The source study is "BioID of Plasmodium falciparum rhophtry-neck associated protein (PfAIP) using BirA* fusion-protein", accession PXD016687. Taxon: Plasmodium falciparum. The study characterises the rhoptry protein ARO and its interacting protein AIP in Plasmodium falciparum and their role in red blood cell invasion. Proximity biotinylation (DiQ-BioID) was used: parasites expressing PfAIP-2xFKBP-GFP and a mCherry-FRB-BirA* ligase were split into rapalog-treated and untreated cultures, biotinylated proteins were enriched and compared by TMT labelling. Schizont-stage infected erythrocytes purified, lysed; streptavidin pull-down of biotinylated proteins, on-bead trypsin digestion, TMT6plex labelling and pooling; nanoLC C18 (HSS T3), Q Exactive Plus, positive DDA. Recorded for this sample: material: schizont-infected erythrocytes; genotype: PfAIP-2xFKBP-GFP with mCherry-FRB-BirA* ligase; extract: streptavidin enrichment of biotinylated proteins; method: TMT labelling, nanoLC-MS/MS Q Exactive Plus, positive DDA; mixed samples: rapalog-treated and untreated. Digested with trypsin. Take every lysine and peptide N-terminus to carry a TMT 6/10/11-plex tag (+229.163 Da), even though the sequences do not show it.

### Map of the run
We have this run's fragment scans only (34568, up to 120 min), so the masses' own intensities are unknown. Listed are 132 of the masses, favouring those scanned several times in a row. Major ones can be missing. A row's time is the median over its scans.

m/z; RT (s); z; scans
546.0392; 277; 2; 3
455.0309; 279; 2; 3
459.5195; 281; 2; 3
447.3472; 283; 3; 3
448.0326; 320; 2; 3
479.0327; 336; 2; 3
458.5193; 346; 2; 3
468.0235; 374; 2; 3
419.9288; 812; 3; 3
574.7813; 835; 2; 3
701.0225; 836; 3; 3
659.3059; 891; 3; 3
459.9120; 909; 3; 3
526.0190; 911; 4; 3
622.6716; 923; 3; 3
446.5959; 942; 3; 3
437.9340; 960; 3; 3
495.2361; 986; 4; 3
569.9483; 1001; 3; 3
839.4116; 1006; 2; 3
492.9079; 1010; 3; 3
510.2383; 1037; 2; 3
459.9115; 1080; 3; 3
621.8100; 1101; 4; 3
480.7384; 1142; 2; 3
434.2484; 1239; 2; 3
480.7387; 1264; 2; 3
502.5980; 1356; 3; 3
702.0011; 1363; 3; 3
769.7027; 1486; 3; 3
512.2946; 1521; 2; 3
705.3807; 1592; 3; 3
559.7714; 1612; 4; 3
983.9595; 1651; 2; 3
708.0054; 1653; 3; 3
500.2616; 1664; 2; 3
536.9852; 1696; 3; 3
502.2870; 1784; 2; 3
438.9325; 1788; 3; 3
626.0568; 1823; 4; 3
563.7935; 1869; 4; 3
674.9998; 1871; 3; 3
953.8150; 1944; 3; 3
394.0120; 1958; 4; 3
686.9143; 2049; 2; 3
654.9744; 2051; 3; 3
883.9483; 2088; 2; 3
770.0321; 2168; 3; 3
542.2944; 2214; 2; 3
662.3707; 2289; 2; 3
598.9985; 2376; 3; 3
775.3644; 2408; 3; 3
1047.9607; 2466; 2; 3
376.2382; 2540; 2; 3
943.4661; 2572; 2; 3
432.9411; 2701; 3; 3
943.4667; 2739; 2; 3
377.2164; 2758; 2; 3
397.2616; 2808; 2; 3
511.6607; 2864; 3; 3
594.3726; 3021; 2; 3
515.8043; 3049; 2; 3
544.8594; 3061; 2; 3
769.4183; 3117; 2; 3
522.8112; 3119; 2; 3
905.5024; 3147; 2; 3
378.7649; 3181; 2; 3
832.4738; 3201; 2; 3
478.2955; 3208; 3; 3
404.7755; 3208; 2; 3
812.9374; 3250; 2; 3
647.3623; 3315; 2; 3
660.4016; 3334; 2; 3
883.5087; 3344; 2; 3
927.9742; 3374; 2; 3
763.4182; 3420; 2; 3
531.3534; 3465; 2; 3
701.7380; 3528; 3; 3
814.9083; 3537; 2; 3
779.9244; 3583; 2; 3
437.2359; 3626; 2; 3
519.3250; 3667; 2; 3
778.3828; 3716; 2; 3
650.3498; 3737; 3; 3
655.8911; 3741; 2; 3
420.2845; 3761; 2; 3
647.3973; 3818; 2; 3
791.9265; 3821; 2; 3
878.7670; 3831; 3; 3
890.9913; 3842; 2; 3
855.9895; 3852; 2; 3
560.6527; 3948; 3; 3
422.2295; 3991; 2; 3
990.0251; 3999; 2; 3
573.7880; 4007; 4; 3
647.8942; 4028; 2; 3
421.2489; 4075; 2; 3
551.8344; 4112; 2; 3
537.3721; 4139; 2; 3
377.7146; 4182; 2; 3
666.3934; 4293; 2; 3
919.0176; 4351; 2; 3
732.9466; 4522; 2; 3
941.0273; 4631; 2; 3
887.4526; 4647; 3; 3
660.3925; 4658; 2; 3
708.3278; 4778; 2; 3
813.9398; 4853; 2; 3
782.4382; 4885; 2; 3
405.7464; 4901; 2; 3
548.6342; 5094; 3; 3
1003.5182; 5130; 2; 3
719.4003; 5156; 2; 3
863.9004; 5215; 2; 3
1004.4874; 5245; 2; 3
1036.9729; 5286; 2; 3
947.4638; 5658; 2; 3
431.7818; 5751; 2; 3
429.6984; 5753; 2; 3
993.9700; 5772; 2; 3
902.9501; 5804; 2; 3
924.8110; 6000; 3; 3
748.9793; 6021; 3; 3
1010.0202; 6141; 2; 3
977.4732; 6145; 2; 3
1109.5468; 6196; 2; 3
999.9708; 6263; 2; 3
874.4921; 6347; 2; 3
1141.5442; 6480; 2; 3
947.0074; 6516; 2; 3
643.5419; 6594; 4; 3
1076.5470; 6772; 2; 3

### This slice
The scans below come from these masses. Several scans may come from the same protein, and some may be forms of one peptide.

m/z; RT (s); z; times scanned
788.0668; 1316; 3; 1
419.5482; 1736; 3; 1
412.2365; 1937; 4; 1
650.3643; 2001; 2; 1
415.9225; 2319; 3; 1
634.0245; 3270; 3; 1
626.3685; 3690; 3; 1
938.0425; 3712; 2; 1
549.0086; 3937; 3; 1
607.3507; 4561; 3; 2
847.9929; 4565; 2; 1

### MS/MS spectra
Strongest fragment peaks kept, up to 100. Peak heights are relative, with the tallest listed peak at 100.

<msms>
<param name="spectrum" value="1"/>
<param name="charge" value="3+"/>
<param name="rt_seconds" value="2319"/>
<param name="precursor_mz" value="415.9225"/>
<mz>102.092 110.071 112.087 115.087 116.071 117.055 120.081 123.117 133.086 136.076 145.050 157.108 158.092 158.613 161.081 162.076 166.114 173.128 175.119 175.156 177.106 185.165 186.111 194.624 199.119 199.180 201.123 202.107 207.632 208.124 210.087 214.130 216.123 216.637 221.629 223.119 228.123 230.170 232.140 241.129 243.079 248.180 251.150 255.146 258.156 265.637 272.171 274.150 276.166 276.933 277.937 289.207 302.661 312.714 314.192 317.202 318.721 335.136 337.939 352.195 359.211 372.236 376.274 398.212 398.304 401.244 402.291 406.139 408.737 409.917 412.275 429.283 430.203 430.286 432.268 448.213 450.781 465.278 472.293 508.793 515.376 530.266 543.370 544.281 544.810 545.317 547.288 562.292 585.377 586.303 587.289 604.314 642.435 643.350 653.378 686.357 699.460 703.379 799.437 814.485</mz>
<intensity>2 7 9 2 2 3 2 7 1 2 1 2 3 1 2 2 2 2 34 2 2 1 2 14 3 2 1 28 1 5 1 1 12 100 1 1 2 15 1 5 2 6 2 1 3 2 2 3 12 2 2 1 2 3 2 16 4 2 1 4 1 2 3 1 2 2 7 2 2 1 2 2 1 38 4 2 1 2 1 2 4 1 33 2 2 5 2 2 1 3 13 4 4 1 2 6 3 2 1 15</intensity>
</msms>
Likeliest peptide: SLLVGDTRR, high
Ions assigned: 175.119: y1, 166.114: y2²⁺, 432.268: y3, 216.637: y3²⁺, 274.150: y4²⁺, 604.314: y5, 302.661: y5²⁺, 703.379: y6, 352.195: y6²⁺, 408.737: y7²⁺, 465.278: y8²⁺, 317.202: b1, 430.286: b2, 543.370: b3, 642.435: b4, 699.460: b5, 814.485: b6, 157.108: y1-H2O, 158.092: y1-NH3, 314.192: y2-NH3, 207.632: y3-H2O²⁺, 208.124: y3-NH3²⁺, 530.266: y4-NH3, 265.637: y4-NH3²⁺, 586.303: y5-H2O, 587.289: y5-NH3, 686.357: y6-NH3, 799.437: y7-NH3, 412.275: b2-H2O, 289.207: a1, 402.291: a2, 515.376: a3, 409.917: parent-H2O³⁺, 258.156: internal TR, 430.203: internal GDTR, 112.087: R-NH3 immonium, 230.170: cleaved tag

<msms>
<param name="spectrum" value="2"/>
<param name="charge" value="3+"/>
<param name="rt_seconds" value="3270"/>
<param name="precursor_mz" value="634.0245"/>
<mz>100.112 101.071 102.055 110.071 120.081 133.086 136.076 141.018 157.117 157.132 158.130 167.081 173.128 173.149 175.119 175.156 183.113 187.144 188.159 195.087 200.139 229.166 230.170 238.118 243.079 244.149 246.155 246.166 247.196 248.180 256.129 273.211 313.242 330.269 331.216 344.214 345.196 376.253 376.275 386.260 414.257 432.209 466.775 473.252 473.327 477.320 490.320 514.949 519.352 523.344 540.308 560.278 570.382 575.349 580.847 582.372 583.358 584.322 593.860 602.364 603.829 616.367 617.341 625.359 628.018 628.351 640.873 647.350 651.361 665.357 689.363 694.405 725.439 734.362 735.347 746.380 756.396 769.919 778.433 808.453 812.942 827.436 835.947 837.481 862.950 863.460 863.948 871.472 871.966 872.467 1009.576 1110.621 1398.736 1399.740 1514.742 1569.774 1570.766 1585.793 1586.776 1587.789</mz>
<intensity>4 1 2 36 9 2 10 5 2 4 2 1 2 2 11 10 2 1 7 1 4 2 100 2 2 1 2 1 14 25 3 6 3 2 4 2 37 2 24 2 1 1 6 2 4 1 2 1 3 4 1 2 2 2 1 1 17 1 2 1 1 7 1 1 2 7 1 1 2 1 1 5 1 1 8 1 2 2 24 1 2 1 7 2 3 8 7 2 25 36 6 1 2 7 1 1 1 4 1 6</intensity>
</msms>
Likeliest peptide: N(+0.98)GAFDKNGNFK, high
Ions assigned: 376.275: y1, 523.344: y2, 694.405: y4, 808.453: y5, 583.358: y6²⁺, 640.873: y7²⁺, 778.433: y10²⁺, 345.196: b1, 473.252: b3, 735.347: b5, 603.829: b7²⁺, 689.363: b9²⁺, 769.919: y10-NH3²⁺, 628.018: parent-H2O³⁺, 628.351: parent-NH3³⁺, 120.081: F immonium, 230.170: cleaved tag

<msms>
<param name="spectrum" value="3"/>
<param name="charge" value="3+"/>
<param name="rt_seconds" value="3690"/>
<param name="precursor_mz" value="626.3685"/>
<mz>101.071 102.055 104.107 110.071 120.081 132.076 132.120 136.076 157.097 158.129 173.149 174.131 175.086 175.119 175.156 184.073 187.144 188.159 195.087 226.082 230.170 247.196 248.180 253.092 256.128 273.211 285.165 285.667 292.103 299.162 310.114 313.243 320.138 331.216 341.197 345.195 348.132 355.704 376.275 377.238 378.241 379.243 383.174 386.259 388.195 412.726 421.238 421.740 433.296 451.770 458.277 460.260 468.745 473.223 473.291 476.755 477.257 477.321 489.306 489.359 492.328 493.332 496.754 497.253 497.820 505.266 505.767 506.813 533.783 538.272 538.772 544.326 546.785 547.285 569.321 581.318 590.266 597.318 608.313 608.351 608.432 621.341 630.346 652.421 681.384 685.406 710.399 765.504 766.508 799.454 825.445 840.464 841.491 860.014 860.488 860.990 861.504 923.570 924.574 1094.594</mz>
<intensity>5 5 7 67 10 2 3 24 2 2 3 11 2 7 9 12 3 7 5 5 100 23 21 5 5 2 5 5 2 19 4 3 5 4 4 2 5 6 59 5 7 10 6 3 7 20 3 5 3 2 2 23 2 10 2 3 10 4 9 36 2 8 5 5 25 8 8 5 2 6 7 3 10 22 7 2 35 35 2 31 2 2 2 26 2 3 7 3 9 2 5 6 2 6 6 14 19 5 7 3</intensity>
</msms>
Likeliest peptide: TEHLNQGTLYLK as its M+2 isotope, high
Ions assigned: 376.275: y1, 489.359: y2, 652.421: y3, 765.504: y4, 923.570: y6, 331.216: b1, 460.260: b2, 597.318: b3, 299.162: b3²⁺, 710.399: b4, 355.704: b4²⁺, 412.726: b5²⁺, 476.755: b6²⁺, 505.266: b7²⁺, 496.754: b7-NH3²⁺, 546.785: b8-H2O²⁺, 569.321: a3, 101.071: Q immonium, 102.055: E immonium, 110.071: H immonium, 136.076: Y immonium, 230.170: cleaved tag, 477.257: b6²⁺ 13C, 497.253: b7-NH3²⁺ 13C, 505.767: b7²⁺ 13C, 547.285: b8-H2O²⁺ 13C, 766.508: y4 13C, 924.574: y6 13C

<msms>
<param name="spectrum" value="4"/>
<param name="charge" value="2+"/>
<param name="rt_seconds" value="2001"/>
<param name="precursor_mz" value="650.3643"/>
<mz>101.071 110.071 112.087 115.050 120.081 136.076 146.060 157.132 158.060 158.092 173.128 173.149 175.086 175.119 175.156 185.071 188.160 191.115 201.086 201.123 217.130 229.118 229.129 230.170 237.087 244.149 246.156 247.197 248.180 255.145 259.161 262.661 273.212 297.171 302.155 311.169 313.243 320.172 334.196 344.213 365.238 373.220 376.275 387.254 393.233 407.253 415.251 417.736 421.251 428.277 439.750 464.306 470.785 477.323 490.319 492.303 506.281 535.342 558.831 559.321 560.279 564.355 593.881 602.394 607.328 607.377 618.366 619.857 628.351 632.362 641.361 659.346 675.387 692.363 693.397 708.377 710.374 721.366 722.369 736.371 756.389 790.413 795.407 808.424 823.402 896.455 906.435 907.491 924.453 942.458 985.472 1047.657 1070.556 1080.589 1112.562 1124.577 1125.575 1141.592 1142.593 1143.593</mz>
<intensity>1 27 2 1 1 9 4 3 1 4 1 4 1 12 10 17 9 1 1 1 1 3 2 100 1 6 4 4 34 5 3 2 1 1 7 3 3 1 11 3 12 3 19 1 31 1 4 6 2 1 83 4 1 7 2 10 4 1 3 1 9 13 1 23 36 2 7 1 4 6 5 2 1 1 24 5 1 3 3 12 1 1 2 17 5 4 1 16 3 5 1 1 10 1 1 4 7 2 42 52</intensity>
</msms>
Likeliest peptide: YVDESTK, high
Ions assigned: 376.275: y1, 477.323: y2, 564.355: y3, 693.397: y4, 808.424: y5, 907.491: y6, 393.233: b1, 492.303: b2, 607.328: b3, 736.371: b4, 823.402: b5, 924.453: b6, 675.387: y4-H2O, 790.413: y5-H2O, 906.435: b6-H2O, 365.238: a1, 464.306: a2, 708.377: a4, 795.407: a5, 896.455: a6, 641.361: parent-H2O²⁺, 136.076: Y immonium, 230.170: cleaved tag

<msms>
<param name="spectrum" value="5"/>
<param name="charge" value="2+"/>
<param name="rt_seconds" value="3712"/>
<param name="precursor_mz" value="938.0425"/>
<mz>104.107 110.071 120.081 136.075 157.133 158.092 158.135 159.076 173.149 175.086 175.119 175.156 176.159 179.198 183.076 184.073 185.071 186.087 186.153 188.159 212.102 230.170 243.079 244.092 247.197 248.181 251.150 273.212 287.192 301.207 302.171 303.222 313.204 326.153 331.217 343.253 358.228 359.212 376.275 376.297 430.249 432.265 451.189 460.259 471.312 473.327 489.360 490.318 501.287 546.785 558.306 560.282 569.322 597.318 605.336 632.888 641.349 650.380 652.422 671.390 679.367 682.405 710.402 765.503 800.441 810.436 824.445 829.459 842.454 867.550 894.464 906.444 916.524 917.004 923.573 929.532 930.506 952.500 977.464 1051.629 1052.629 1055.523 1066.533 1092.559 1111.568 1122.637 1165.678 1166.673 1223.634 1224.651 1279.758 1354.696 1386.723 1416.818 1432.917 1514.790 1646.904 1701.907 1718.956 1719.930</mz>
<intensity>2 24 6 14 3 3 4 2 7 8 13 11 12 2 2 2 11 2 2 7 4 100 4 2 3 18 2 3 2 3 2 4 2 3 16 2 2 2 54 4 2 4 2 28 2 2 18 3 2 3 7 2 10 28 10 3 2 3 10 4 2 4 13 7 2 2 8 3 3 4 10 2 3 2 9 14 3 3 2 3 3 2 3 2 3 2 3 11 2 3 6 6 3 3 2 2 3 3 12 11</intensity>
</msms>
Likeliest peptide: TEHLNQGTLYLK, high
Ions assigned: 376.275: y1, 489.360: y2, 652.422: y3, 765.503: y4, 923.573: y6, 1051.629: y7, 1165.678: y8, 331.217: b1, 460.259: b2, 597.318: b3, 710.402: b4, 824.445: b5, 952.500: b6, 1386.723: b10, 1092.559: b8-H2O, 546.785: b8-H2O²⁺, 303.222: a1, 432.265: a2, 569.322: a3, 682.405: a4, 929.532: parent-NH3²⁺, 158.092: internal QG-CO, 159.076: internal GT, 186.087: internal QG, 251.150: internal HL, 110.071: H immonium, 136.075: Y immonium, 230.170: cleaved tag, 1052.629: y7 13C

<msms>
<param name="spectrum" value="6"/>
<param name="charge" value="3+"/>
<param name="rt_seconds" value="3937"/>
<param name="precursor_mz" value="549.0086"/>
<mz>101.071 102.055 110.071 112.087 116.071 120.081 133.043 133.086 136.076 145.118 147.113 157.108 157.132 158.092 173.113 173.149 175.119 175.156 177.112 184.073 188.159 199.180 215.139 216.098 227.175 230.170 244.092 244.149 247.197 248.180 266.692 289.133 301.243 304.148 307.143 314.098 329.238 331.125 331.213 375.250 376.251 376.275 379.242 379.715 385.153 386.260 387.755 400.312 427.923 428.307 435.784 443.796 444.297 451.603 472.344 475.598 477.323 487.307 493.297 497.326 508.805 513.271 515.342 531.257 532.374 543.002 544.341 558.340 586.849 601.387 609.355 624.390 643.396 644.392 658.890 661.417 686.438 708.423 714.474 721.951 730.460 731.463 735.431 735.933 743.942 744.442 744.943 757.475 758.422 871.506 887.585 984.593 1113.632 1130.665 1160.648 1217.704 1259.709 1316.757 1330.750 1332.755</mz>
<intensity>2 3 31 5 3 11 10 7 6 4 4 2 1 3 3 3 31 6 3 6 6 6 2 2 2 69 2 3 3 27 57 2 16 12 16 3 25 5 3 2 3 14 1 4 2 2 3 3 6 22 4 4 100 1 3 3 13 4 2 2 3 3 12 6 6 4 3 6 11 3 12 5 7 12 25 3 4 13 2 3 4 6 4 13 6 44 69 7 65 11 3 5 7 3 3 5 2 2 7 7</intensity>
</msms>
Likeliest peptide: VVSQDLLEKR, high
Ions assigned: 175.119: y1, 532.374: y2, 266.692: y2²⁺, 661.417: y3, 331.213: y3²⁺, 387.755: y4²⁺, 887.585: y5, 444.297: y5²⁺, 1130.665: y7, 1217.704: y8, 609.355: y8²⁺, 658.890: y9²⁺, 329.238: b1, 428.307: b2, 515.342: b3, 643.396: b4, 758.422: b5, 871.506: b6, 984.593: b7, 1113.632: b8, 157.108: y1-H2O, 158.092: y1-NH3, 644.392: y3-NH3, 757.475: y4-NH3, 379.242: y4-NH3²⁺, 435.784: y5-NH3²⁺, 493.297: y6-NH3²⁺, 497.326: b3-H2O, 301.243: a1, 400.312: a2, 543.002: parent-H2O³⁺, 199.180: internal LL-CO, 216.098: internal SQ, 227.175: internal LL, 244.092: internal QD, 331.125: internal SQD, 487.307: internal EK, 101.071: Q immonium, 102.055: E immonium, 112.087: R-NH3 immonium, 230.170: cleaved tag

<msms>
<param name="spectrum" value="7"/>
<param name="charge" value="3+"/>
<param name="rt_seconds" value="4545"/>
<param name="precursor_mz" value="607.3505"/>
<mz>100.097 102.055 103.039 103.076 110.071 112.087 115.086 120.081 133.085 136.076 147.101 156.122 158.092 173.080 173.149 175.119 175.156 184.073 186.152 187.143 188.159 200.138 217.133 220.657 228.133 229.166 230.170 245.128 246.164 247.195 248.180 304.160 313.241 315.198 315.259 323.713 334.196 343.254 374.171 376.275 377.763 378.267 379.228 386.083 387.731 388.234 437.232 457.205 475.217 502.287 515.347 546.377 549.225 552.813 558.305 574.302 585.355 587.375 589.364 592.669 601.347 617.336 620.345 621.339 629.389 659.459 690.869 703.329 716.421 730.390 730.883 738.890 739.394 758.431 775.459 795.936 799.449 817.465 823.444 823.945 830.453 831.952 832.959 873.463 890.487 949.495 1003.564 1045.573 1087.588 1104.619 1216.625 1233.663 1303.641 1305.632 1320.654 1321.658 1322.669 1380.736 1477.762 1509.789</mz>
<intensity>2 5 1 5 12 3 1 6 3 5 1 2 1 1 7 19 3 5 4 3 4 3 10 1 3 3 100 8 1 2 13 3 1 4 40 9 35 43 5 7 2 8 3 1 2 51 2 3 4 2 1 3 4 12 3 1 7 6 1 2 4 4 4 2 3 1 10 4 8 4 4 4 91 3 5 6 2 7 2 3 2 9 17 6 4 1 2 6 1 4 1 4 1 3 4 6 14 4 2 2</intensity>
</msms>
Likeliest peptide: IPFETIDENKR, high
Ions assigned: 175.119: y1, 323.713: y3²⁺, 775.459: y4, 388.234: y4²⁺, 890.487: y5, 1003.564: y6, 502.287: y6²⁺, 1104.619: y7, 552.813: y7²⁺, 1233.663: y8, 617.336: y8²⁺, 1380.736: y9, 690.869: y9²⁺, 739.394: y10²⁺, 343.254: b1, 587.375: b3, 716.421: b4, 817.465: b5, 1045.573: b7, 158.092: y1-NH3, 515.347: y2-NH3, 629.389: y3-NH3, 315.198: y3-NH3²⁺, 758.431: y4-NH3, 379.228: y4-H2O²⁺, 873.463: y5-NH3, 437.232: y5-NH3²⁺, 1087.588: y7-NH3, 1216.625: y8-NH3, 730.390: y10-H2O²⁺, 730.883: y10-NH3²⁺, 799.449: b5-H2O, 315.259: a1, 601.347: parent-H2O³⁺, 217.133: internal PF-CO, 245.128: internal PF, 374.171: internal PFE, 475.217: internal PFET, 703.329: internal PFETID, 102.055: E immonium, 112.087: R-NH3 immonium, 120.081: F immonium, 230.170: cleaved tag

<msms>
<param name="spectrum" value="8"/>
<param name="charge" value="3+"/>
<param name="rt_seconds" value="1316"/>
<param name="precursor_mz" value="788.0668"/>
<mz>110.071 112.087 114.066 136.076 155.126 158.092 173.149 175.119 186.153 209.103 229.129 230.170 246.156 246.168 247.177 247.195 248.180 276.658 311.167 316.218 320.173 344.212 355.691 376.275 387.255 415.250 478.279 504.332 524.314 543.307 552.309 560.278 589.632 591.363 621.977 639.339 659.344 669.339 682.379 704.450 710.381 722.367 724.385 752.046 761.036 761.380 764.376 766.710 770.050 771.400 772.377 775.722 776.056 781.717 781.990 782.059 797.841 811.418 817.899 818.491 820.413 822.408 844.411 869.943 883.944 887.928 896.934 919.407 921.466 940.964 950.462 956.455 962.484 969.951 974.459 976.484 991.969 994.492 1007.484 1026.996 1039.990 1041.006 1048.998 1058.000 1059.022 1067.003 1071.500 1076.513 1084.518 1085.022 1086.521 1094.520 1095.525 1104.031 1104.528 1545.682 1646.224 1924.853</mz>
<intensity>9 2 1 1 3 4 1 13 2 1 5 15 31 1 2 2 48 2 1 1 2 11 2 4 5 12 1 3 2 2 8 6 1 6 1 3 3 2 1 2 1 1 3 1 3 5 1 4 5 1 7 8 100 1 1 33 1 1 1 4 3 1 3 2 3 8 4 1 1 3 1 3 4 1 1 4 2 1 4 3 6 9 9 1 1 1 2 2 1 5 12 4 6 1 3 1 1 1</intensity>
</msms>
Likeliest peptide: GAGQNYMPNNMHNISQK, medium
Ions assigned: 376.275: y1, 504.332: y2, 591.363: y3, 704.450: y4, 818.491: y5, 478.279: y6²⁺, 415.250: b3, 543.307: b4, 820.413: b6, 344.212: y4-NH3²⁺, 844.411: y12-H2O²⁺, 639.339: b5-H2O, 387.255: a3, 782.059: parent-H2O³⁺, 110.071: H immonium, 136.076: Y immonium, 230.170: cleaved tag

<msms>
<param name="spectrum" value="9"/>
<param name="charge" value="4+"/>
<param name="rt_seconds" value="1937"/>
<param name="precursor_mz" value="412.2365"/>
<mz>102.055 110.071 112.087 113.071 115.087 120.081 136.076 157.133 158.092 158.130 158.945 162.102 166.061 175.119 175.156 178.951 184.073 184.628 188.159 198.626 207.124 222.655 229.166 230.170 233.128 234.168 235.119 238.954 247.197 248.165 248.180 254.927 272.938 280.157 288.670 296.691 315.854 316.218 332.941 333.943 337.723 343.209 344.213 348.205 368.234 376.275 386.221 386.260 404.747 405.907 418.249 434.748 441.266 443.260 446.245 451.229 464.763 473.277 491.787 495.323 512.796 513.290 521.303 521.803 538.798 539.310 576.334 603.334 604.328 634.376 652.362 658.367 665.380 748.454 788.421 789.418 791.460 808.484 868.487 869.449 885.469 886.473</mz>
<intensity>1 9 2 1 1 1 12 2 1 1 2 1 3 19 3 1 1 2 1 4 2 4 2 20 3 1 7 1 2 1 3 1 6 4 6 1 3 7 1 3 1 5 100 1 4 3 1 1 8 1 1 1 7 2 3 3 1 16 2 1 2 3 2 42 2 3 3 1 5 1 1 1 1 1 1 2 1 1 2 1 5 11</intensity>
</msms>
Likeliest peptide: NPYPHKFER, high
Ions assigned: 175.119: y1, 451.229: y3, 808.484: y4, 404.747: y4²⁺, 473.277: y5²⁺, 315.854: y5³⁺, 521.803: y6²⁺, 348.205: y6³⁺, 603.334: y7²⁺, 344.213: b1, 441.266: b2, 604.328: b3, 158.092: y1-NH3, 791.460: y4-NH3, 464.763: y5-NH3²⁺, 512.796: y6-H2O²⁺, 513.290: y6-NH3²⁺, 316.218: a1, 576.334: a3, 207.124: internal PH-CO, 235.119: internal PH, 495.323: internal HK, 634.376: internal KFE, 868.487: internal PHKFE, 102.055: E immonium, 110.071: H immonium, 112.087: R-NH3 immonium, 120.081: F immonium, 136.076: Y immonium, 230.170: cleaved tag

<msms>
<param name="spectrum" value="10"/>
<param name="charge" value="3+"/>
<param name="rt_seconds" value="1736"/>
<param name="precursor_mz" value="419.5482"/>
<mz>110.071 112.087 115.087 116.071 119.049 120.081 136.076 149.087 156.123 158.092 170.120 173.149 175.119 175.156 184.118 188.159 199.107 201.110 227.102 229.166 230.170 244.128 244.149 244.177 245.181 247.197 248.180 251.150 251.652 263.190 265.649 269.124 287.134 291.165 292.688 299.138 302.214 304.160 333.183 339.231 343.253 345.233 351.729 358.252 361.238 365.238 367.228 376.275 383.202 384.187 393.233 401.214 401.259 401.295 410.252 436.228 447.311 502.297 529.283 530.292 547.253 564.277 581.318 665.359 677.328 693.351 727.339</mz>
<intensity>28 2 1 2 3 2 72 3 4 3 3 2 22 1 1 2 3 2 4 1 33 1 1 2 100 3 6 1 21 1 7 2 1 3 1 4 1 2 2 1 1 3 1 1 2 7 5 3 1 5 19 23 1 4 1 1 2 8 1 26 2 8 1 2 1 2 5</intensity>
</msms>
Likeliest peptide: YHYYPER, high
Ions assigned: 175.119: y1, 304.160: y2, 401.214: y3, 201.110: y3²⁺, 564.277: y4, 727.339: y5, 393.233: b1, 530.292: b2, 265.649: b2²⁺, 693.351: b3, 158.092: y1-NH3, 287.134: y2-NH3, 383.202: y3-H2O, 384.187: y3-NH3, 547.253: y4-NH3, 365.238: a1, 502.297: a2, 665.359: a3, 199.107: internal PE-CO, 227.102: internal PE, 110.071: H immonium, 112.087: R-NH3 immonium, 136.076: Y immonium, 230.170: cleaved tag

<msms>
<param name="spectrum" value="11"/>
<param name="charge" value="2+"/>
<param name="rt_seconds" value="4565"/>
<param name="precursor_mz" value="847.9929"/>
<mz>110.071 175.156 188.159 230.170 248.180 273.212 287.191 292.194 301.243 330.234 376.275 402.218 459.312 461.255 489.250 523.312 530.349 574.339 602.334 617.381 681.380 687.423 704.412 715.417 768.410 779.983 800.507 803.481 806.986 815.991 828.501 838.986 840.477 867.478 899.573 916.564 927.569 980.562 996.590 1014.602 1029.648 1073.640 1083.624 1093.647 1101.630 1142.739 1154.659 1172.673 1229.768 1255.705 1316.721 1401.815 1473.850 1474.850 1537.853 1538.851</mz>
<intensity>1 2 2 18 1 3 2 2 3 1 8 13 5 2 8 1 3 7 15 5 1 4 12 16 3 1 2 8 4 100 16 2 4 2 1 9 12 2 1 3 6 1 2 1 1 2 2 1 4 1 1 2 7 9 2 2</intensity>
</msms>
Likeliest peptide: GDSIILVSSAM(+15.99)K, high
Ions assigned: 376.275: y1, 523.312: y2, 681.380: y4, 768.410: y5, 867.478: y6, 980.562: y7, 1093.647: y8, 287.191: b1, 402.218: b2, 489.250: b3, 602.334: b4, 715.417: b5, 828.501: b6, 927.569: b7, 1014.602: b8, 1101.630: b9, 1172.673: b10, 459.312: y2-CH4SO, 530.349: y3-CH4SO, 617.381: y4-CH4SO, 704.412: y5-CH4SO, 803.481: y6-CH4SO, 916.564: y7-CH4SO, 1029.648: y8-CH4SO, 1142.739: y9-CH4SO, 1229.768: y10-CH4SO, 996.590: b8-H2O, 1083.624: b9-H2O, 1154.659: b10-H2O, 1255.705: b11-CH4SO, 461.255: a3, 574.339: a4, 687.423: a5, 800.507: a6, 899.573: a7, 1073.640: a9, 815.991: parent-CH4SO²⁺, 838.986: parent-H2O²⁺, 230.170: cleaved tag

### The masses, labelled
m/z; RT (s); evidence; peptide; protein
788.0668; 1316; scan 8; GAGQNYMPNNMHNISQK (uncertain); -
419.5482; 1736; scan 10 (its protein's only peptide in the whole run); YHYYPER; 3-oxo-5-alpha-steroid 4-dehydrogenase, putative (Q8II05) (rests on one peptide)
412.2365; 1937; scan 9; NPYPHKFER; Lysine--tRNA ligase (Q8IDJ8)
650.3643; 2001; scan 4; YVDESTK; 40S ribosomal protein S16, putative (Q8IAX5)
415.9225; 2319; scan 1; SLLVGDTRR; 40S ribosomal protein S16, putative (Q8IAX5)
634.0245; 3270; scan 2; N(+0.98)GAFDKNGNFK; SNF2 helicase, putative (C6KT82)
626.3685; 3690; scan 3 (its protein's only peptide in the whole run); TEHLNQGTLYLK as its M+2 isotope; Transmembrane emp24 domain-containing protein, putative (Q8IDZ5) (rests on one peptide)
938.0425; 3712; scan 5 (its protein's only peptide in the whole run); TEHLNQGTLYLK; Transmembrane emp24 domain-containing protein, putative (Q8IDZ5) (rests on one peptide)
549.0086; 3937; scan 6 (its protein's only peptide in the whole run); VVSQDLLEKR; Uncharacterized protein (Q8IJR2) (rests on one peptide)
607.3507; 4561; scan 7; IPFETIDENKR; RING zinc finger protein, putative (Q8I1S9)
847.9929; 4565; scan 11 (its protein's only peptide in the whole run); GDSIILVSSAM(+15.99)K; U6 snRNA-associated Sm-like protein LSm3, putative (C0H4W2) (rests on one peptide)

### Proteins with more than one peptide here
- Scans 1 and 4: 2 peptides of 40S ribosomal protein S16, putative (PF3D7_0813900, Q8IAX5). These scans cover residues 97-103 and 116-124 of its 144 residues.